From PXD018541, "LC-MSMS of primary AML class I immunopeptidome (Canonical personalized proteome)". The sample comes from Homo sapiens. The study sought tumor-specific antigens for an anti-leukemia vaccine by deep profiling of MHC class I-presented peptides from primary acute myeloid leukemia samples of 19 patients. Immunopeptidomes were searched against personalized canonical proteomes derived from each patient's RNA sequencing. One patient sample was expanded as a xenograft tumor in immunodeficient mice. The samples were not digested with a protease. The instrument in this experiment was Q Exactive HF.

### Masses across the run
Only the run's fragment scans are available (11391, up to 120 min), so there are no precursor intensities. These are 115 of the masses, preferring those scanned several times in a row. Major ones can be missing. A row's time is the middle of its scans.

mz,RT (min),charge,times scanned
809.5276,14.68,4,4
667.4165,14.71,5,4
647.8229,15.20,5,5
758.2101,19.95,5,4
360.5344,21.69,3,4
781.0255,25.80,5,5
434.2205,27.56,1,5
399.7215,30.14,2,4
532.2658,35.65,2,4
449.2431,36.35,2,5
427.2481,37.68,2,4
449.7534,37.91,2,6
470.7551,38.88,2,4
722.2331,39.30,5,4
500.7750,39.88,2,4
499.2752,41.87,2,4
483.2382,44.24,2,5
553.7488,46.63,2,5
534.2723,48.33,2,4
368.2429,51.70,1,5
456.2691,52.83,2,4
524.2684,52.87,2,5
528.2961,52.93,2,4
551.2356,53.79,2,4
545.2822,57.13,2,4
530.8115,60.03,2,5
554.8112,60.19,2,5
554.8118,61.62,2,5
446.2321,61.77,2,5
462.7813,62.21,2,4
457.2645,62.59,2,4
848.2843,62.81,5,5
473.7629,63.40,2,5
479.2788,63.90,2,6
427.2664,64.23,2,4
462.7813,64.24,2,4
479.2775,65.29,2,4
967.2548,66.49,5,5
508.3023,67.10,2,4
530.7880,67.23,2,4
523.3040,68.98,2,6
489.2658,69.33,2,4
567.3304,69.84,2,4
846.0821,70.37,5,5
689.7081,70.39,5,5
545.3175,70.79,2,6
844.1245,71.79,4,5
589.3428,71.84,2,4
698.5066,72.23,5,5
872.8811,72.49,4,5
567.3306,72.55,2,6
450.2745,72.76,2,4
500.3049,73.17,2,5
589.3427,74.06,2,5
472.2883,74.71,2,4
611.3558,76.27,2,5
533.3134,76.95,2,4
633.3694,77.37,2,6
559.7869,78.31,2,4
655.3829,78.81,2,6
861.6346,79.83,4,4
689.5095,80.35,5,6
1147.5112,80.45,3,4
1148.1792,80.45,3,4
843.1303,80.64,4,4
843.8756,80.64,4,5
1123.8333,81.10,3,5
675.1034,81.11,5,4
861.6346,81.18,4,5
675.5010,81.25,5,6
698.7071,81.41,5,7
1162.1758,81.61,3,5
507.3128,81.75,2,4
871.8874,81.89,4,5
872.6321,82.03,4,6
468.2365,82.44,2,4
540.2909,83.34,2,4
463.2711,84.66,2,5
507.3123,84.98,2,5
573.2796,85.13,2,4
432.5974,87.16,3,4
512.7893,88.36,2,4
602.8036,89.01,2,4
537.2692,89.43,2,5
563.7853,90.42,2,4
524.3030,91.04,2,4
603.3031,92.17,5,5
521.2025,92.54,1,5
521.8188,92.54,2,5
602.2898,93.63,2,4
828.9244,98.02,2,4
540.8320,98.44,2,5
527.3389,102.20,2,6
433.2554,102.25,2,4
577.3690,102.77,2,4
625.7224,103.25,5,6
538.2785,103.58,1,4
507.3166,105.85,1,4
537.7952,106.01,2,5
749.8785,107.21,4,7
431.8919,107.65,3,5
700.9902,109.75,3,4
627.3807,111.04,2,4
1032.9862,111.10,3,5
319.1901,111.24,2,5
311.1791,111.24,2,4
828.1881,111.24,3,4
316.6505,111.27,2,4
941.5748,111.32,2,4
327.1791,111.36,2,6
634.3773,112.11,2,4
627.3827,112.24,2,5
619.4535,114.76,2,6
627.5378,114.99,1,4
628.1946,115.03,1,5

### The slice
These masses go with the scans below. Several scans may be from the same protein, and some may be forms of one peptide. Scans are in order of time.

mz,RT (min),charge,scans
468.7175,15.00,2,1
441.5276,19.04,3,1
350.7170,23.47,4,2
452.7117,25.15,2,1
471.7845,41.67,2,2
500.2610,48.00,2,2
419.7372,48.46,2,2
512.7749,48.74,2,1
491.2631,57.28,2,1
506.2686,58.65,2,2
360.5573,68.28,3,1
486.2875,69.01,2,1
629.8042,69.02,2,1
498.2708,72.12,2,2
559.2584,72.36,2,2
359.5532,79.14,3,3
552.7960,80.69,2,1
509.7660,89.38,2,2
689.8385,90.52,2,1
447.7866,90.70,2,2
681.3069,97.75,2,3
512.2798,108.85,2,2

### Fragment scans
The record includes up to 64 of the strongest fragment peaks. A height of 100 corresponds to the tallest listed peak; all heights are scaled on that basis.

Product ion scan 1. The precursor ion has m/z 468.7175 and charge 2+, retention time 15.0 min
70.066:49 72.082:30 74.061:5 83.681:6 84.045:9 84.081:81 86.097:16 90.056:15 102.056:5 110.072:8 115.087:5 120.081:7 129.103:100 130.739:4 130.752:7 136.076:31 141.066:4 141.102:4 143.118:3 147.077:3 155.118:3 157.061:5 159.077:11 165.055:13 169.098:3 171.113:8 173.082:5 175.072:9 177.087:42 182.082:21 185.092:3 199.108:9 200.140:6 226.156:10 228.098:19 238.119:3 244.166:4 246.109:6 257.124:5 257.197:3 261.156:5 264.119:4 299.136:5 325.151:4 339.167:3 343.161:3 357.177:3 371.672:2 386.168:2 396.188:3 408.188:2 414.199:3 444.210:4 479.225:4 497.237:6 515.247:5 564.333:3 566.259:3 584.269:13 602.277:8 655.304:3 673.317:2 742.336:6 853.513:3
Peaks accounted for: 90.06 is y1 | 177.09 is y2 | 264.12 is y3 | 199.11 is b2 | 357.18 is b4 | 444.21 is b5 | 515.25 is b6 | 602.28 is b7 | 673.32 is b8 | 159.08 is y2-H2O | 246.11 is y3-H2O | 339.17 is b4-H2O | 497.24 is b6-H2O | 584.27 is b7-H2O | 655.30 is b8-H2O | 742.34 is b9-H2O | 74.06 is a1 | 171.11 is a2 | 343.16 is internal PSAS | 414.20 is internal PSASA | 70.07 is immonium P
Assignment: TPSASASASSA
How sure: 0.99
Runners-up: nothing close
From: Transcription factor SOX-4 (SOX4, Q06945)

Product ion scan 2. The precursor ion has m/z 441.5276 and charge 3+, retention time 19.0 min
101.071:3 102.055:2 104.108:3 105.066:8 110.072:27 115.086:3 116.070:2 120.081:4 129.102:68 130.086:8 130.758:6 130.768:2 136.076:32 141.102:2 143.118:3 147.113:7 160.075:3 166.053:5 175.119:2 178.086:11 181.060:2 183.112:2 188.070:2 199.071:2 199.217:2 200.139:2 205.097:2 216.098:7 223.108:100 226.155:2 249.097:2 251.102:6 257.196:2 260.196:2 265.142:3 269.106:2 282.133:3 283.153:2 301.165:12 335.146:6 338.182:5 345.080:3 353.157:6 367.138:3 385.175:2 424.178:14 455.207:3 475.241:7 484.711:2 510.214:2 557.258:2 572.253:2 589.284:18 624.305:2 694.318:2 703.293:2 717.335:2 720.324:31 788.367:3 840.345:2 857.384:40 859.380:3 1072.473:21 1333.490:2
Peaks accounted for: 338.18 is y2 | 475.24 is y3 | 589.28 is y4 | 720.32 is y5 | 857.38 is y6 | 1072.47 is y8 | 251.10 is b2 | 572.25 is y4-NH3 | 703.29 is y5-NH3 | 484.71 is y7-NH3 2+ | 223.11 is a2 | 216.10 is internal SQ | 269.11 is internal HM | 335.15 is internal SQH-H2O | 353.16 is internal SQH | 101.07 is immonium Q | 110.07 is immonium H | 136.08 is immonium Y
Assignment: SYSQHMNHRY
How sure: 0.99
Runners-up: nothing close
From: Zinc finger E-box-binding homeobox 1 (ZEB1, P37275) (or a close relative)

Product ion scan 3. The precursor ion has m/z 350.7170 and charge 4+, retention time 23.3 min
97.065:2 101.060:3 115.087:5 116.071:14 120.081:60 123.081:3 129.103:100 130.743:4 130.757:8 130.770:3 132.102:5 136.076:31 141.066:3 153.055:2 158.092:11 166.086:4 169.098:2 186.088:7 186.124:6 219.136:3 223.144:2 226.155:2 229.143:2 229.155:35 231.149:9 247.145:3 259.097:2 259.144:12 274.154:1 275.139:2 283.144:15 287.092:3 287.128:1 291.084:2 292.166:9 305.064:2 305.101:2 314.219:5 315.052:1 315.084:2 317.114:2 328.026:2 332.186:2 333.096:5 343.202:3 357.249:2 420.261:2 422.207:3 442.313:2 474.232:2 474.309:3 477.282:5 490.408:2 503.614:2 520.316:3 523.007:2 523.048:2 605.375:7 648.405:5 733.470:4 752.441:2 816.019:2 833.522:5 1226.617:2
Peaks accounted for: 132.10 is y1 | 229.16 is y2 | 357.25 is y3 | 520.32 is y4 | 648.41 is y5 | 833.52 is y7 | 752.44 is b6 | 259.14 is b2-NH3 | 422.21 is b3-NH3 | 314.22 is internal KGK | 420.26 is internal KKY | 442.31 is internal KGKK | 477.28 is internal YKGK | 120.08 is immonium F | 136.08 is immonium Y
Assignment: KFYKGKKYKPL
How sure: 0.95
Runners-up: nothing close
From: Large ribosomal subunit protein uL29 (RPL35, P42766)

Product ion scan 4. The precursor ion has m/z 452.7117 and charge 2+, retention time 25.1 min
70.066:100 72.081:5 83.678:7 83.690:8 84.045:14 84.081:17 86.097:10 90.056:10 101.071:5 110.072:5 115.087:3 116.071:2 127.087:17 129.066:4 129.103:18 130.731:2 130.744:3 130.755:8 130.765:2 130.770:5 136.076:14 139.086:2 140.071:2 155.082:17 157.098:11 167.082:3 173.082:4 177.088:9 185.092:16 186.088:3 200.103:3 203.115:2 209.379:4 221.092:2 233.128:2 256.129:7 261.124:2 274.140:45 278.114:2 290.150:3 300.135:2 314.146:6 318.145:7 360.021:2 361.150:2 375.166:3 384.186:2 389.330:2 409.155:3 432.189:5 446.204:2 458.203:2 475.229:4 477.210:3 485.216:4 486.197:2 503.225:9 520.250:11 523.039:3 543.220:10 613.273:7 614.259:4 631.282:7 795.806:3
Peaks accounted for: 90.06 is y1 | 177.09 is y2 | 274.14 is y3 | 155.08 is b2 | 318.15 is b3 | 375.17 is b4 | 432.19 is b5 | 503.23 is b6 | 631.28 is b7 | 256.13 is y3-H2O | 384.19 is y4-H2O | 300.14 is b3-H2O | 485.22 is b6-H2O | 613.27 is b7-H2O | 614.26 is b7-NH3 | 127.09 is a2 | 290.15 is a3 | 475.23 is a6 | 129.07 is internal GA | 157.10 is internal PS-CO | 167.08 is internal PS-H2O | 185.09 is internal PS | 186.09 is internal GGA | 200.10 is internal AQ | 221.09 is internal YG | 233.13 is internal PY-CO | 261.12 is internal PY | 278.11 is internal YGG | 314.15 is internal GGAQ | 446.20 is internal PYGGA | 70.07 is immonium P | 84.05 is immonium Q-NH3 | 101.07 is immonium Q | 136.08 is immonium Y
Assignment: GPYGGAQPSA
How sure: 0.99
Runners-up: nothing close
From: RNA-binding protein 14 (RBM14, Q96PK6)

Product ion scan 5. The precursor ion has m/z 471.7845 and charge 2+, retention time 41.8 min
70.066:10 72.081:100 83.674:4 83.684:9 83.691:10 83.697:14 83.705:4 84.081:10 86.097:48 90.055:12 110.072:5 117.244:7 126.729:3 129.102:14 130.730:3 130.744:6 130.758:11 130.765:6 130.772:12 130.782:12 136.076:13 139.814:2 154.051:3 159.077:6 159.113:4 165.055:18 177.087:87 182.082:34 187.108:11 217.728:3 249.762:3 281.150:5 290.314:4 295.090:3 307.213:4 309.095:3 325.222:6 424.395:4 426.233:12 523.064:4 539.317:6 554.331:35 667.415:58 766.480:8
Peaks accounted for: 90.06 is y1 | 177.09 is y2 | 325.22 is b3 | 554.33 is b5 | 667.42 is b6 | 766.48 is b7 | 159.08 is y2-H2O | 307.21 is b3-H2O | 159.11 is internal VS-CO | 187.11 is internal VS | 426.23 is internal PVTQ | 539.32 is internal PVTQI | 70.07 is immonium P | 72.08 is immonium V | 84.08 is immonium K-NH3 | 86.10 is immonium L/I
Assignment: KPVTQIVSA
How sure: 0.99
Runners-up: nothing close
From: M1-specific T cell receptor beta chain (TRB, P0DSE2) (or a close relative)

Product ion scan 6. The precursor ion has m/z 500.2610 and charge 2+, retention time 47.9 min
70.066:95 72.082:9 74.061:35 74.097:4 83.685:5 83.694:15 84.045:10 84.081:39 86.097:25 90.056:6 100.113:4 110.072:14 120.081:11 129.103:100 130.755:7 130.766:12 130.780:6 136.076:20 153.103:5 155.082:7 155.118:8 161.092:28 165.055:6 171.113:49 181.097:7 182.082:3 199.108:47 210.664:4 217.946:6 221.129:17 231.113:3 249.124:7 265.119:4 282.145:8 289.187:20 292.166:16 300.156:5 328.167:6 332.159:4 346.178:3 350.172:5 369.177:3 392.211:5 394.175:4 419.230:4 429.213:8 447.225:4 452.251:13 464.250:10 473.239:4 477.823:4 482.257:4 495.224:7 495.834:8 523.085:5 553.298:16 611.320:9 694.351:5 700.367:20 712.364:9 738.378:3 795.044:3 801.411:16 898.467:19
Peaks accounted for: 90.06 is y1 | 161.09 is y2 | 289.19 is y3 | 452.25 is y4 | 553.30 is y5 | 700.37 is y6 | 801.41 is y7 | 898.47 is y8 | 199.11 is b2 | 300.16 is b3 | 447.23 is b4 | 181.10 is b2-H2O | 282.15 is b3-H2O | 429.21 is b4-H2O | 74.06 is a1 | 171.11 is a2 | 419.23 is a4 | 221.13 is internal TF-CO | 231.11 is internal TF-H2O | 249.12 is internal TF | 265.12 is internal TY | 292.17 is internal YK | 328.17 is internal PTF-H2O | 332.16 is internal TFT-H2O | 346.18 is internal PTF | 350.17 is internal TFT | 464.25 is internal TYKA | 738.38 is internal PTFTYK | 70.07 is immonium P | 84.08 is immonium K-NH3 | 120.08 is immonium F | 136.08 is immonium Y
Assignment: TPTFTYKAA
How sure: 0.99
Runners-up: nothing close
From: Syntaxin-binding protein 2 (STXBP2, Q15833)

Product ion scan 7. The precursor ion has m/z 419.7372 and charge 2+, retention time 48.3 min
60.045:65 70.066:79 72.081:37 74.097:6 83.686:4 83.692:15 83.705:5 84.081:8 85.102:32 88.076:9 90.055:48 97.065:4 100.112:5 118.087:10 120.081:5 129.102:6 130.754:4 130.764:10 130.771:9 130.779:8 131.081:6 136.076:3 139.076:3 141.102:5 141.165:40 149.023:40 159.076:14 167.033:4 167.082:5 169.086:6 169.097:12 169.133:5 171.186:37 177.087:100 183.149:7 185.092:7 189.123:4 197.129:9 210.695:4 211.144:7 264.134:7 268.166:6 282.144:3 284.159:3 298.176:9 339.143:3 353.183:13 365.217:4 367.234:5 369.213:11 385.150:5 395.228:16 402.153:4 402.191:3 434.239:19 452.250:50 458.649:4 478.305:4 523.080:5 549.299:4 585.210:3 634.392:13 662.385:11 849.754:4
Peaks accounted for: 90.06 is y1 | 177.09 is y2 | 197.13 is b2 | 268.17 is b3 | 365.22 is b4 | 452.25 is b5 | 549.30 is b6 | 662.39 is b7 | 159.08 is y2-H2O | 369.21 is y4-H2O | 434.24 is b5-H2O | 169.13 is a2 | 634.39 is a7 | 141.10 is internal PA-CO | 167.08 is internal PS-H2O | 169.10 is internal PA | 183.15 is internal PL-CO | 185.09 is internal PS | 211.14 is internal PL | 264.13 is internal PSP-H2O | 282.14 is internal PSP | 298.18 is internal SPL | 353.18 is internal PAPS | 395.23 is internal PSPL | 60.05 is immonium S | 70.07 is immonium P | 72.08 is immonium V
Assignment: VPAPSPLSA
How sure: 0.99
Runners-up: nothing close
From: Reticulon-4 (RTN4, Q9NQC3)

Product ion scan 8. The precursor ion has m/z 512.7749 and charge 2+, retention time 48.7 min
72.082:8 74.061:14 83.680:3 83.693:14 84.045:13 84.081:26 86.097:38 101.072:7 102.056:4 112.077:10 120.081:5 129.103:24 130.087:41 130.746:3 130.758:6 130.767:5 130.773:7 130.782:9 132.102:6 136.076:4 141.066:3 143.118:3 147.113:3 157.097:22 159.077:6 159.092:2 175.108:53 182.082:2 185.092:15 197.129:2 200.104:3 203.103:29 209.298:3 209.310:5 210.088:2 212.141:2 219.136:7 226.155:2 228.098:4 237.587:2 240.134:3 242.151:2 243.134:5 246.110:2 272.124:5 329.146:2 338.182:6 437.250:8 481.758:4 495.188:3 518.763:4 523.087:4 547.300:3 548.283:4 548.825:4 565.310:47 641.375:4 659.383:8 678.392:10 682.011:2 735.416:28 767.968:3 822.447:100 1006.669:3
Peaks accounted for: 182.08 is y1 | 338.18 is y2 | 437.25 is y3 | 565.31 is y4 | 678.39 is y5 | 735.42 is y6 | 822.45 is y7 | 203.10 is b2 | 547.30 is y4-H2O | 548.28 is y4-NH3 | 185.09 is b2-H2O | 272.12 is b3-H2O | 329.15 is b4-H2O | 74.06 is a1 | 175.11 is a2 | 228.10 is internal TSG-H2O | 242.15 is internal IQ | 246.11 is internal TSG | 72.08 is immonium V | 84.05 is immonium Q-NH3 | 86.10 is immonium L/I | 101.07 is immonium Q | 136.08 is immonium Y
Assignment: TTSGIQVRY
How sure: 0.99
Runners-up: nothing close
From: AP-1 complex subunit mu-1 (AP1M1, Q9BXS5)

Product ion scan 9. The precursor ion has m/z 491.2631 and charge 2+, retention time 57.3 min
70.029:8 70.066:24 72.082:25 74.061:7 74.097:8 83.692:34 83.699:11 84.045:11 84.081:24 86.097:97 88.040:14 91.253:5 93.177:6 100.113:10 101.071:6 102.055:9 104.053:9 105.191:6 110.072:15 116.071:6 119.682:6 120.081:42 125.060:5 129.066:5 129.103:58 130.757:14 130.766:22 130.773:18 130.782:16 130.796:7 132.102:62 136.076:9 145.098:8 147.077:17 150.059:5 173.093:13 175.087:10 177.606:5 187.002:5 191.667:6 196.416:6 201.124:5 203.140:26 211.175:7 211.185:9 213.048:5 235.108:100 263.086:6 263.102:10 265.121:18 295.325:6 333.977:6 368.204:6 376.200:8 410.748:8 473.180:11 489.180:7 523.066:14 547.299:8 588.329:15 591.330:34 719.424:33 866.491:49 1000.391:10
Peaks accounted for: 132.10 is y1 | 203.14 is y2 | 591.33 is y5 | 719.42 is y6 | 866.49 is y7 | 263.10 is b2 | 547.30 is b4 | 88.04 is a1 | 235.11 is a2 | 145.10 is internal TA-CO | 173.09 is internal TA | 74.06 is immonium T | 84.08 is immonium K-NH3 | 86.10 is immonium L/I | 104.05 is immonium M | 120.08 is immonium F
Assignment: DFKRMTAL
How sure: 0.99
Runners-up: nothing close
From: Carnitine O-palmitoyltransferase 1, liver isoform (CPT1A, P50416)

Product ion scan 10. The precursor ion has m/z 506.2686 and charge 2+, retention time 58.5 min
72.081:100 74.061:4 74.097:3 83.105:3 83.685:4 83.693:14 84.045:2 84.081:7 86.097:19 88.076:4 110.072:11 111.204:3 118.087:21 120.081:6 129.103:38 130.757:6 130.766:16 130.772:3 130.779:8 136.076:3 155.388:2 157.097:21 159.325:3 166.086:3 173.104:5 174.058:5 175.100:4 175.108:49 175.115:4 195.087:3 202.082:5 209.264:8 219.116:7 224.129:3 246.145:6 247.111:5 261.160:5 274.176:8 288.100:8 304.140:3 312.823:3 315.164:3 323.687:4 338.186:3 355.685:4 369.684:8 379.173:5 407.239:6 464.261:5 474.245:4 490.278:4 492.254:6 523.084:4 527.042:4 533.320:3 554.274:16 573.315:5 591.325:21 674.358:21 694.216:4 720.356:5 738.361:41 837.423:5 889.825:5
Peaks accounted for: 118.09 is y1 | 175.11 is y2 | 274.18 is y3 | 379.17 is b4 | 492.25 is b5 | 591.33 is b6 | 738.36 is b7 | 369.68 is b7 2+ | 837.42 is b8 | 304.14 is b3-H2O | 474.25 is b5-H2O | 573.32 is b6-H2O | 674.36 is b7-CH4SO | 720.36 is b7-H2O | 157.10 is a2 | 464.26 is a5 | 195.09 is internal HG | 219.12 is internal VM[Oxidation]-CO | 247.11 is internal VM[Oxidation] | 407.24 is internal HGLV | 72.08 is immonium V | 86.10 is immonium L/I | 110.07 is immonium H
Assignment: SPHGLVM[Oxidation]VGV
How sure: 0.99
Runners-up: nothing close
From: Uncharacterized protein C3orf38 (C3orf38, Q5JPI3)

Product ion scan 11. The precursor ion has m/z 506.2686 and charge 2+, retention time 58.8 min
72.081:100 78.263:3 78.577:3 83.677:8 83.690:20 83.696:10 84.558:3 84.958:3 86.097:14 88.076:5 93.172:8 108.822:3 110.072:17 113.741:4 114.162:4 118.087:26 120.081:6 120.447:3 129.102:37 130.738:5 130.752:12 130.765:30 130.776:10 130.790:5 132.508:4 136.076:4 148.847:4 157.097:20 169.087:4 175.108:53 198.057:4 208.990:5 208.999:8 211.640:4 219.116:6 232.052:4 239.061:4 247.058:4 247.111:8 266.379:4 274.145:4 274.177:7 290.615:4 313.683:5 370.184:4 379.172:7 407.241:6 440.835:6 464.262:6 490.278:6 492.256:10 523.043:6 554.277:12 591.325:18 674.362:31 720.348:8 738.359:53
The same precursor as scan 10 and at about the same time. Shared peaks include that scan's b4, b5, b6, b7, y1, y2 and y3.
Peaks accounted for: 118.09 is y1 | 175.11 is y2 | 274.18 is y3 | 379.17 is b4 | 492.26 is b5 | 591.33 is b6 | 738.36 is b7 | 674.36 is b7-CH4SO | 720.35 is b7-H2O | 157.10 is a2 | 464.26 is a5 | 219.12 is internal VM[Oxidation]-CO | 247.11 is internal VM[Oxidation] | 407.24 is internal HGLV | 72.08 is immonium V | 86.10 is immonium L/I | 110.07 is immonium H
Assignment: SPHGLVM[Oxidation]VGV
How sure: 0.99
Runners-up: nothing close
From: Uncharacterized protein C3orf38 (C3orf38, Q5JPI3)

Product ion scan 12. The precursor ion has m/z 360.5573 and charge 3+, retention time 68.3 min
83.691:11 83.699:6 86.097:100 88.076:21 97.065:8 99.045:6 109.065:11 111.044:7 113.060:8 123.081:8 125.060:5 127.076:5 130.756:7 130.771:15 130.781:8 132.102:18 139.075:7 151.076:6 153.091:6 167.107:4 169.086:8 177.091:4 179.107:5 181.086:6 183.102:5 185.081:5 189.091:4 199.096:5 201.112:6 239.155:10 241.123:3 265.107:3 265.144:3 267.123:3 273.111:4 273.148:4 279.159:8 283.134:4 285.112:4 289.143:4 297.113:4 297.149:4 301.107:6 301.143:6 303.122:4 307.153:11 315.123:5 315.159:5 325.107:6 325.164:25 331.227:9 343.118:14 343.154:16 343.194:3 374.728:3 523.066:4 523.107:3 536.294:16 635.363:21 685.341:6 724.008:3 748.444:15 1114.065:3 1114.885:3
Peaks accounted for: 132.10 is y1 | 536.29 is b4 | 635.36 is b5 | 748.44 is b6 | 374.73 is b6 2+ | 86.10 is immonium L/I
Assignment: EIRHVLVTL
How sure: 0.95
Runners-up: nothing close
From: Myosin light polypeptide 6 (MYL6, P60660)

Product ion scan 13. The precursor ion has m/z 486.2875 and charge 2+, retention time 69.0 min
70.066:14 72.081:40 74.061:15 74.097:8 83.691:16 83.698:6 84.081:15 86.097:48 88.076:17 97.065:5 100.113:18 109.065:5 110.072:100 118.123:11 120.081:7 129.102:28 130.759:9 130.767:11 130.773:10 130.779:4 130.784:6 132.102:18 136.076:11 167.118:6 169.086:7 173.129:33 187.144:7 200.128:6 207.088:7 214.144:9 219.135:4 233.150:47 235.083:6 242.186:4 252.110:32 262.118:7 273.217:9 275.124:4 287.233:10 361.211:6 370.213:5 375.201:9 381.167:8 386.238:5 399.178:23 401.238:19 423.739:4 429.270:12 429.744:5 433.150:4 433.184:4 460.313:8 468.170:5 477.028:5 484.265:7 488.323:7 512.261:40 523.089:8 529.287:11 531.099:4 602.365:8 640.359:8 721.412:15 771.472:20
Peaks accounted for: 132.10 is y1 | 233.15 is y2 | 460.31 is y4 | 252.11 is b2 | 399.18 is b3 | 512.26 is b4 | 640.36 is b5 | 370.21 is b6 2+ | 235.08 is b2-NH3 | 381.17 is b3-H2O | 721.41 is b6-H2O | 361.21 is b6-H2O 2+ | 484.27 is a4 | 242.19 is internal IK | 262.12 is internal NF | 375.20 is internal NFI | 488.32 is internal FIKV | 72.08 is immonium V | 74.06 is immonium T | 84.08 is immonium K-NH3 | 86.10 is immonium L/I | 110.07 is immonium H | 120.08 is immonium F
Assignment: HNFIKVTL
How sure: 0.99
Runners-up: nothing close
From: Mitogen-activated protein kinase kinase kinase kinase 1 (MAP4K1, Q92918)

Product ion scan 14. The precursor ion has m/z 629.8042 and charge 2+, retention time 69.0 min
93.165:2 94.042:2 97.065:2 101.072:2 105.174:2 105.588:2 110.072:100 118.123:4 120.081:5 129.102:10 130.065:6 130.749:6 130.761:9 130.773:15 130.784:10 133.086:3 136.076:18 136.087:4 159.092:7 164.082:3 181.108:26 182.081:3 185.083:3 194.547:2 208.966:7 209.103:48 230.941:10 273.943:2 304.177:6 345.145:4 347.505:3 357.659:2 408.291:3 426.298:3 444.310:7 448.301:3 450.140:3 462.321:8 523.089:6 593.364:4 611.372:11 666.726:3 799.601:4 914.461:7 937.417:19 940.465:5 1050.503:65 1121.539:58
Peaks accounted for: 182.08 is y1 | 345.15 is y2 | 937.42 is y6 | 1050.50 is y7 | 1121.54 is y8 | 209.10 is b2 | 914.46 is b7 | 304.18 is b3-H2O | 181.11 is a2 | 110.07 is immonium H | 136.08 is immonium Y | 159.09 is immonium W
Assignment: HAISRYWYY
How sure: 0.99
Runners-up: nothing close
From: E3 ubiquitin-protein ligase TRIP12 (TRIP12, Q14669)

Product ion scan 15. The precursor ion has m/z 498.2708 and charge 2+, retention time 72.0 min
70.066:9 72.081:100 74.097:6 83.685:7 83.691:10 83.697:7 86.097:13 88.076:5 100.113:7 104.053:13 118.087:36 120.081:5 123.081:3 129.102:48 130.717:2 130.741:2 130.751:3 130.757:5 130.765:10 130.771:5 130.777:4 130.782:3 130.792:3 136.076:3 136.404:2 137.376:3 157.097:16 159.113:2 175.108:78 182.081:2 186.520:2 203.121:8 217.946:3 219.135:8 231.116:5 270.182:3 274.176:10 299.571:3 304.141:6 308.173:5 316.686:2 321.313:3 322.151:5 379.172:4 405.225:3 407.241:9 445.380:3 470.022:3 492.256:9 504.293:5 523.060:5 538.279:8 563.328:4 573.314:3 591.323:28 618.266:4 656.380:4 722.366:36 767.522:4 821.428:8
Compared with scan 10, this peptide measures about 16.00 Da lighter. The peaks in common include scan 10's b4, b5, b6, y1, y2 and y3. Shifted by that mass: scan 10's b7 to 722.37, b8 to 821.43.
Peaks accounted for: 118.09 is y1 | 175.11 is y2 | 274.18 is y3 | 322.15 is b3 | 379.17 is b4 | 492.26 is b5 | 591.32 is b6 | 722.37 is b7 | 821.43 is b8 | 304.14 is b3-H2O | 573.31 is b6-H2O | 157.10 is a2 | 563.33 is a6 | 203.12 is internal VM-CO | 231.12 is internal VM | 270.18 is internal GLV | 308.17 is internal HGL | 405.23 is internal PHGL | 407.24 is internal HGLV | 504.29 is internal PHGLV | 70.07 is immonium P | 72.08 is immonium V | 86.10 is immonium L/I | 104.05 is immonium M
Assignment: SPHGLVMVGV
How sure: 0.99
Runners-up: nothing close
From: Uncharacterized protein C3orf38 (C3orf38, Q5JPI3)

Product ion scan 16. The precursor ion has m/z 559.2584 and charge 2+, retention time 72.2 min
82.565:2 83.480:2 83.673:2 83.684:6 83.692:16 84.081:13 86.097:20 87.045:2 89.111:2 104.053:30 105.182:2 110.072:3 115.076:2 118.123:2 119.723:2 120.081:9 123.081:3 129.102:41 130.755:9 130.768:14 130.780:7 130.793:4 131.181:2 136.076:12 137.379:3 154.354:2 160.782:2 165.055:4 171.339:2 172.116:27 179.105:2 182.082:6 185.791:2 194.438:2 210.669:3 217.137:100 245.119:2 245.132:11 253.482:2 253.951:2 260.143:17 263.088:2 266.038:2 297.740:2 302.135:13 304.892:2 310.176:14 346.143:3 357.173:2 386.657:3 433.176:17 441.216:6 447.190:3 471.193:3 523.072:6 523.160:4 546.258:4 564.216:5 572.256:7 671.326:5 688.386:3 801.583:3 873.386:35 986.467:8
Peaks accounted for: 182.08 is y1 | 310.18 is y2 | 441.22 is y3 | 572.26 is y4 | 671.33 is y5 | 873.39 is y7 | 986.47 is y8 | 245.13 is b2 | 447.19 is b4 | 546.26 is b5 | 217.14 is a2 | 260.14 is internal MK | 263.09 is internal MM | 302.14 is internal SDV | 346.14 is internal DVM | 433.18 is internal SDVM | 84.08 is immonium K-NH3 | 86.10 is immonium L/I | 104.05 is immonium M | 136.08 is immonium Y
Assignment: MISDVMMKY
How sure: 0.99
Runners-up: nothing close
From: Serine/threonine-protein kinase Nek10 (NEK10, Q6ZWH5)

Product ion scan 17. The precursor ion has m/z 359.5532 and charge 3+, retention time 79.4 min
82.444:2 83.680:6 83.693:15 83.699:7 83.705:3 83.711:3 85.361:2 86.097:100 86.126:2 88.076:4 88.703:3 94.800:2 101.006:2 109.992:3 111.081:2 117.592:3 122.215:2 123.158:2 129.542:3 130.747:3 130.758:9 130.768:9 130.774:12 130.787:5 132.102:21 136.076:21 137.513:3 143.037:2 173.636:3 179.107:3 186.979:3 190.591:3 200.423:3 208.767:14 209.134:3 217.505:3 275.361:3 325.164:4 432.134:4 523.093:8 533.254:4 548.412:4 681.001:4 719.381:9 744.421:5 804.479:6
Peaks accounted for: none made
Assignment: unassigned

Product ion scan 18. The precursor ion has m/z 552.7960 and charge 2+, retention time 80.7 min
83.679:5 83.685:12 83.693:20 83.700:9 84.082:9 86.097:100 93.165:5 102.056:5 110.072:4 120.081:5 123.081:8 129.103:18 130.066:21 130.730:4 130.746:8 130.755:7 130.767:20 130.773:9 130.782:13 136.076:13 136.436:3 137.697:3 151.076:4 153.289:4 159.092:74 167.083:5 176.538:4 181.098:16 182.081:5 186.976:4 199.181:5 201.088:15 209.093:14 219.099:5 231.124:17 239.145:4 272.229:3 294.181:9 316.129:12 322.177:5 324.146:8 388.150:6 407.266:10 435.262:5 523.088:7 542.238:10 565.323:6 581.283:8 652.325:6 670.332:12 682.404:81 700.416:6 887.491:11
Peaks accounted for: 219.10 is y2 | 542.24 is y4 | 670.33 is y5 | 209.09 is b2 | 322.18 is b3 | 435.26 is b4 | 700.42 is b6 | 201.09 is y2-H2O | 652.33 is y5-H2O | 682.40 is b6-H2O | 181.10 is a2 | 294.18 is a3 | 407.27 is a4 | 316.13 is internal WE | 324.15 is internal HW | 565.32 is internal LKHW | 581.28 is internal KHWE | 84.08 is immonium K-NH3 | 86.10 is immonium L/I | 102.06 is immonium E | 110.07 is immonium H | 159.09 is immonium W
Assignment: [Gln->pyro-Glu]-QPLLKHWEA
How sure: 0.99
Runners-up: nothing close
From: HLA class II histocompatibility antigen, DP alpha 1 chain (HLA-DPA1, P20036)

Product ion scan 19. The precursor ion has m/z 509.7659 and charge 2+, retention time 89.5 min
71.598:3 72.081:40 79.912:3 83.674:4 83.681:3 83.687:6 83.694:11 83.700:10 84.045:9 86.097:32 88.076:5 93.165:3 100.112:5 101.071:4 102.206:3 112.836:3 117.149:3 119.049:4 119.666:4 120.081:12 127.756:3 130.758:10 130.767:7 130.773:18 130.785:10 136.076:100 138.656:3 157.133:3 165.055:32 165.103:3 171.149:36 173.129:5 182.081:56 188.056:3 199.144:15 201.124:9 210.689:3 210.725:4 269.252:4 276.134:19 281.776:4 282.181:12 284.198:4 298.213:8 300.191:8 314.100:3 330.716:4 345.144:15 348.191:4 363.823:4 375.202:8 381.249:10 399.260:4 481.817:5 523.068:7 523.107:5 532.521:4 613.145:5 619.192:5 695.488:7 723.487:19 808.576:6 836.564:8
Peaks accounted for: 182.08 is y1 | 345.14 is y2 | 199.14 is b2 | 300.19 is b3 | 399.26 is b4 | 282.18 is b3-H2O | 381.25 is b4-H2O | 171.15 is a2 | 173.13 is internal VT-CO | 201.12 is internal VT | 276.13 is internal FQ | 348.19 is internal TVF | 375.20 is internal VFQ | 72.08 is immonium V | 84.05 is immonium Q-NH3 | 101.07 is immonium Q | 120.08 is immonium F | 136.08 is immonium Y
Assignment: VVTVFQYY
How sure: 0.99
Runners-up: nothing close
From: Rho family-interacting cell polarization regulator 2 (RIPOR2, Q9Y4F9)

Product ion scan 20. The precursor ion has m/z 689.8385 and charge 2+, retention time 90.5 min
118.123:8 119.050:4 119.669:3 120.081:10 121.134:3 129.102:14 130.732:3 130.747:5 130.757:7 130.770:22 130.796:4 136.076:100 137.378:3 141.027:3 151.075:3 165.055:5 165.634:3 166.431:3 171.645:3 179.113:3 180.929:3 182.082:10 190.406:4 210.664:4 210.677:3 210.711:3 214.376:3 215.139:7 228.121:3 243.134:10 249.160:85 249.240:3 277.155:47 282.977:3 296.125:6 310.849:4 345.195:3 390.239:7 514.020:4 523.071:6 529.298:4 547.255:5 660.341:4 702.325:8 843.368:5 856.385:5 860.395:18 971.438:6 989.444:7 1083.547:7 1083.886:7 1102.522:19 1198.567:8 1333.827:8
Peaks accounted for: 182.08 is y1 | 296.13 is y2 | 702.33 is y5 | 860.40 is y7 | 989.44 is y8 | 1102.52 is y9 | 277.16 is b2 | 390.24 is b3 | 1083.55 is b9 | 843.37 is y7-NH3 | 971.44 is y8-H2O | 1198.57 is y10-NH3 | 249.16 is a2 | 215.14 is internal LE-CO | 243.13 is internal LE | 120.08 is immonium F | 136.08 is immonium Y
Assignment: YLLESAKMFNY
How sure: 0.99
Runners-up: nothing close
From: Ceramide synthase 2 (CERS2, Q96G23)

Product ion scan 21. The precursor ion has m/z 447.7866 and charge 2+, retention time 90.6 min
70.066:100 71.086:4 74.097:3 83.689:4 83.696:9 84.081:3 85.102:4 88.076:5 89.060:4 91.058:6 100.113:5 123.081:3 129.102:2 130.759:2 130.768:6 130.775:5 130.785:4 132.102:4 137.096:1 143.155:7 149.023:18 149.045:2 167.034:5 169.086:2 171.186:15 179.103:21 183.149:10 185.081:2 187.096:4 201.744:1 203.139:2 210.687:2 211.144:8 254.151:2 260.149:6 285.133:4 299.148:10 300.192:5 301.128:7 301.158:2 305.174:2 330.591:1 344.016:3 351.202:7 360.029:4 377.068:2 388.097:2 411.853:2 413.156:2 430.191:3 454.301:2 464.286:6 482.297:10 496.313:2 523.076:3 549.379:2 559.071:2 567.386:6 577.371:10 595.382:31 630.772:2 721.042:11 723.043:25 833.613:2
Peaks accounted for: 132.10 is y1 | 203.14 is y2 | 300.19 is y3 | 496.31 is y5 | 595.38 is b6 | 577.37 is b6-H2O | 567.39 is a6 | 70.07 is immonium P
Assignment: ITIAVPPAL
How sure: 0.55
Runners-up: LPIGTLPLA (0.20); VTVVVPPAL (0.05)
Different peptides fit this precursor.

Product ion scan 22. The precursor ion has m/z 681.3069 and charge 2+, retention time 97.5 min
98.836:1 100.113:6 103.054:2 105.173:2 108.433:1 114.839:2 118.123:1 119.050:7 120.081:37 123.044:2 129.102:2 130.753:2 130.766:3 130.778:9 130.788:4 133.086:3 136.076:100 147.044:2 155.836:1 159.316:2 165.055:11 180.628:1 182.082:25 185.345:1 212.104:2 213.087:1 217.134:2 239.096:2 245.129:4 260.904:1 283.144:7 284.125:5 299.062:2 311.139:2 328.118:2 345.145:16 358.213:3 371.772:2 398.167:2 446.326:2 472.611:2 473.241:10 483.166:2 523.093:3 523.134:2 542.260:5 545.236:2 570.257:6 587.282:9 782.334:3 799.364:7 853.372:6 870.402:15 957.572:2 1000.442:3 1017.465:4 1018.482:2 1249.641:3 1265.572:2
Peaks accounted for: 182.08 is y1 | 345.15 is y2 | 245.13 is b2 | 358.21 is b3 | 473.24 is b4 | 587.28 is b5 | 799.36 is b7 | 870.40 is b8 | 1017.47 is b9 | 545.24 is y4-H2O | 570.26 is b5-NH3 | 782.33 is b7-NH3 | 853.37 is b8-NH3 | 1000.44 is b9-NH3 | 217.13 is a2 | 212.10 is internal NP | 213.09 is internal PD | 283.14 is internal FY-CO | 284.13 is internal PDA | 311.14 is internal FY | 398.17 is internal NPDA | 120.08 is immonium F | 136.08 is immonium Y
Assignment: PFLDNPDAFYY
How sure: 0.99
Runners-up: nothing close
From: Pleckstrin (PLEK, P08567)

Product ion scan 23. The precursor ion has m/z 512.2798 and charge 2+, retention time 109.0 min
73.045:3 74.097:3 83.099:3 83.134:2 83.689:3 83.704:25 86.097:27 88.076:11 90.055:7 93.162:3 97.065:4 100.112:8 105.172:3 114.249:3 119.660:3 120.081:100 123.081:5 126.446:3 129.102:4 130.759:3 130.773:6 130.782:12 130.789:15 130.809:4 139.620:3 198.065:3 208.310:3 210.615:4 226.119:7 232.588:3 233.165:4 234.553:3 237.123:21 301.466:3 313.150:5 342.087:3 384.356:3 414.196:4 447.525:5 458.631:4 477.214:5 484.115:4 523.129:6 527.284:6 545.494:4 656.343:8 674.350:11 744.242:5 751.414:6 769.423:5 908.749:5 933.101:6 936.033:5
Peaks accounted for: 90.06 is y1 | 237.12 is y2 | 414.20 is b4 | 527.28 is b5 | 674.35 is b6 | 656.34 is b6-H2O | 769.42 is b7-H2O | 226.12 is internal PQ | 313.15 is internal PQS | 86.10 is immonium L/I | 120.08 is immonium F
Assignment: TPQSIFIFA
How sure: 0.99
Runners-up: nothing close
From: DnaJ homolog subfamily B member 9 (DNAJB9, Q9UBS3)

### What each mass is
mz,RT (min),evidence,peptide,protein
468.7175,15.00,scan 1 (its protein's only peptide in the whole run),TPSASASASSA,SOX4 (rests on one peptide)
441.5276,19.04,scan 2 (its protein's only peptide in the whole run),SYSQHMNHRY,ZEB1 (or a close relative) (rests on one peptide)
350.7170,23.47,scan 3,KFYKGKKYKPL,RPL35
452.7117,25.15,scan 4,GPYGGAQPSA,RBM14
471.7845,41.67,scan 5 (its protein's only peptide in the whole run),KPVTQIVSA,TRB (or a close relative) (rests on one peptide)
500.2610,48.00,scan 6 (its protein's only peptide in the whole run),TPTFTYKAA,STXBP2 (rests on one peptide)
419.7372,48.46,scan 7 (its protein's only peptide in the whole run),VPAPSPLSA,RTN4 (rests on one peptide)
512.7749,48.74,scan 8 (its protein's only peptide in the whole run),TTSGIQVRY,AP1M1 (rests on one peptide)
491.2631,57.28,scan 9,DFKRMTAL,CPT1A
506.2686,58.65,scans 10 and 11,SPHGLVM[Oxidation]VGV,C3orf38
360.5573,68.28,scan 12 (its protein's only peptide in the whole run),EIRHVLVTL,MYL6 (rests on one peptide)
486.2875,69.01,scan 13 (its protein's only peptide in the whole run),HNFIKVTL,MAP4K1 (rests on one peptide)
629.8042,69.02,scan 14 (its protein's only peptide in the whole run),HAISRYWYY,TRIP12 (rests on one peptide)
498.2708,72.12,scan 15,SPHGLVMVGV,C3orf38
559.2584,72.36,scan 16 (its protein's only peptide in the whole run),MISDVMMKY,NEK10 (rests on one peptide)
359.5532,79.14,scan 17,no label,-
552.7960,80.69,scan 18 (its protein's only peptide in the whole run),[Gln->pyro-Glu]-QPLLKHWEA,HLA-DPA1 (rests on one peptide)
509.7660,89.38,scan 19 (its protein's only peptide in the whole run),VVTVFQYY,RIPOR2 (rests on one peptide)
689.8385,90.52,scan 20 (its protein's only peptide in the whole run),YLLESAKMFNY,CERS2 (rests on one peptide)
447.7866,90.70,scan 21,ITIAVPPAL (uncertain),-
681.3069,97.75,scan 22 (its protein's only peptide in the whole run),PFLDNPDAFYY,PLEK (rests on one peptide)
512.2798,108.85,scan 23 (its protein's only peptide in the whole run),TPQSIFIFA,DNAJB9 (rests on one peptide)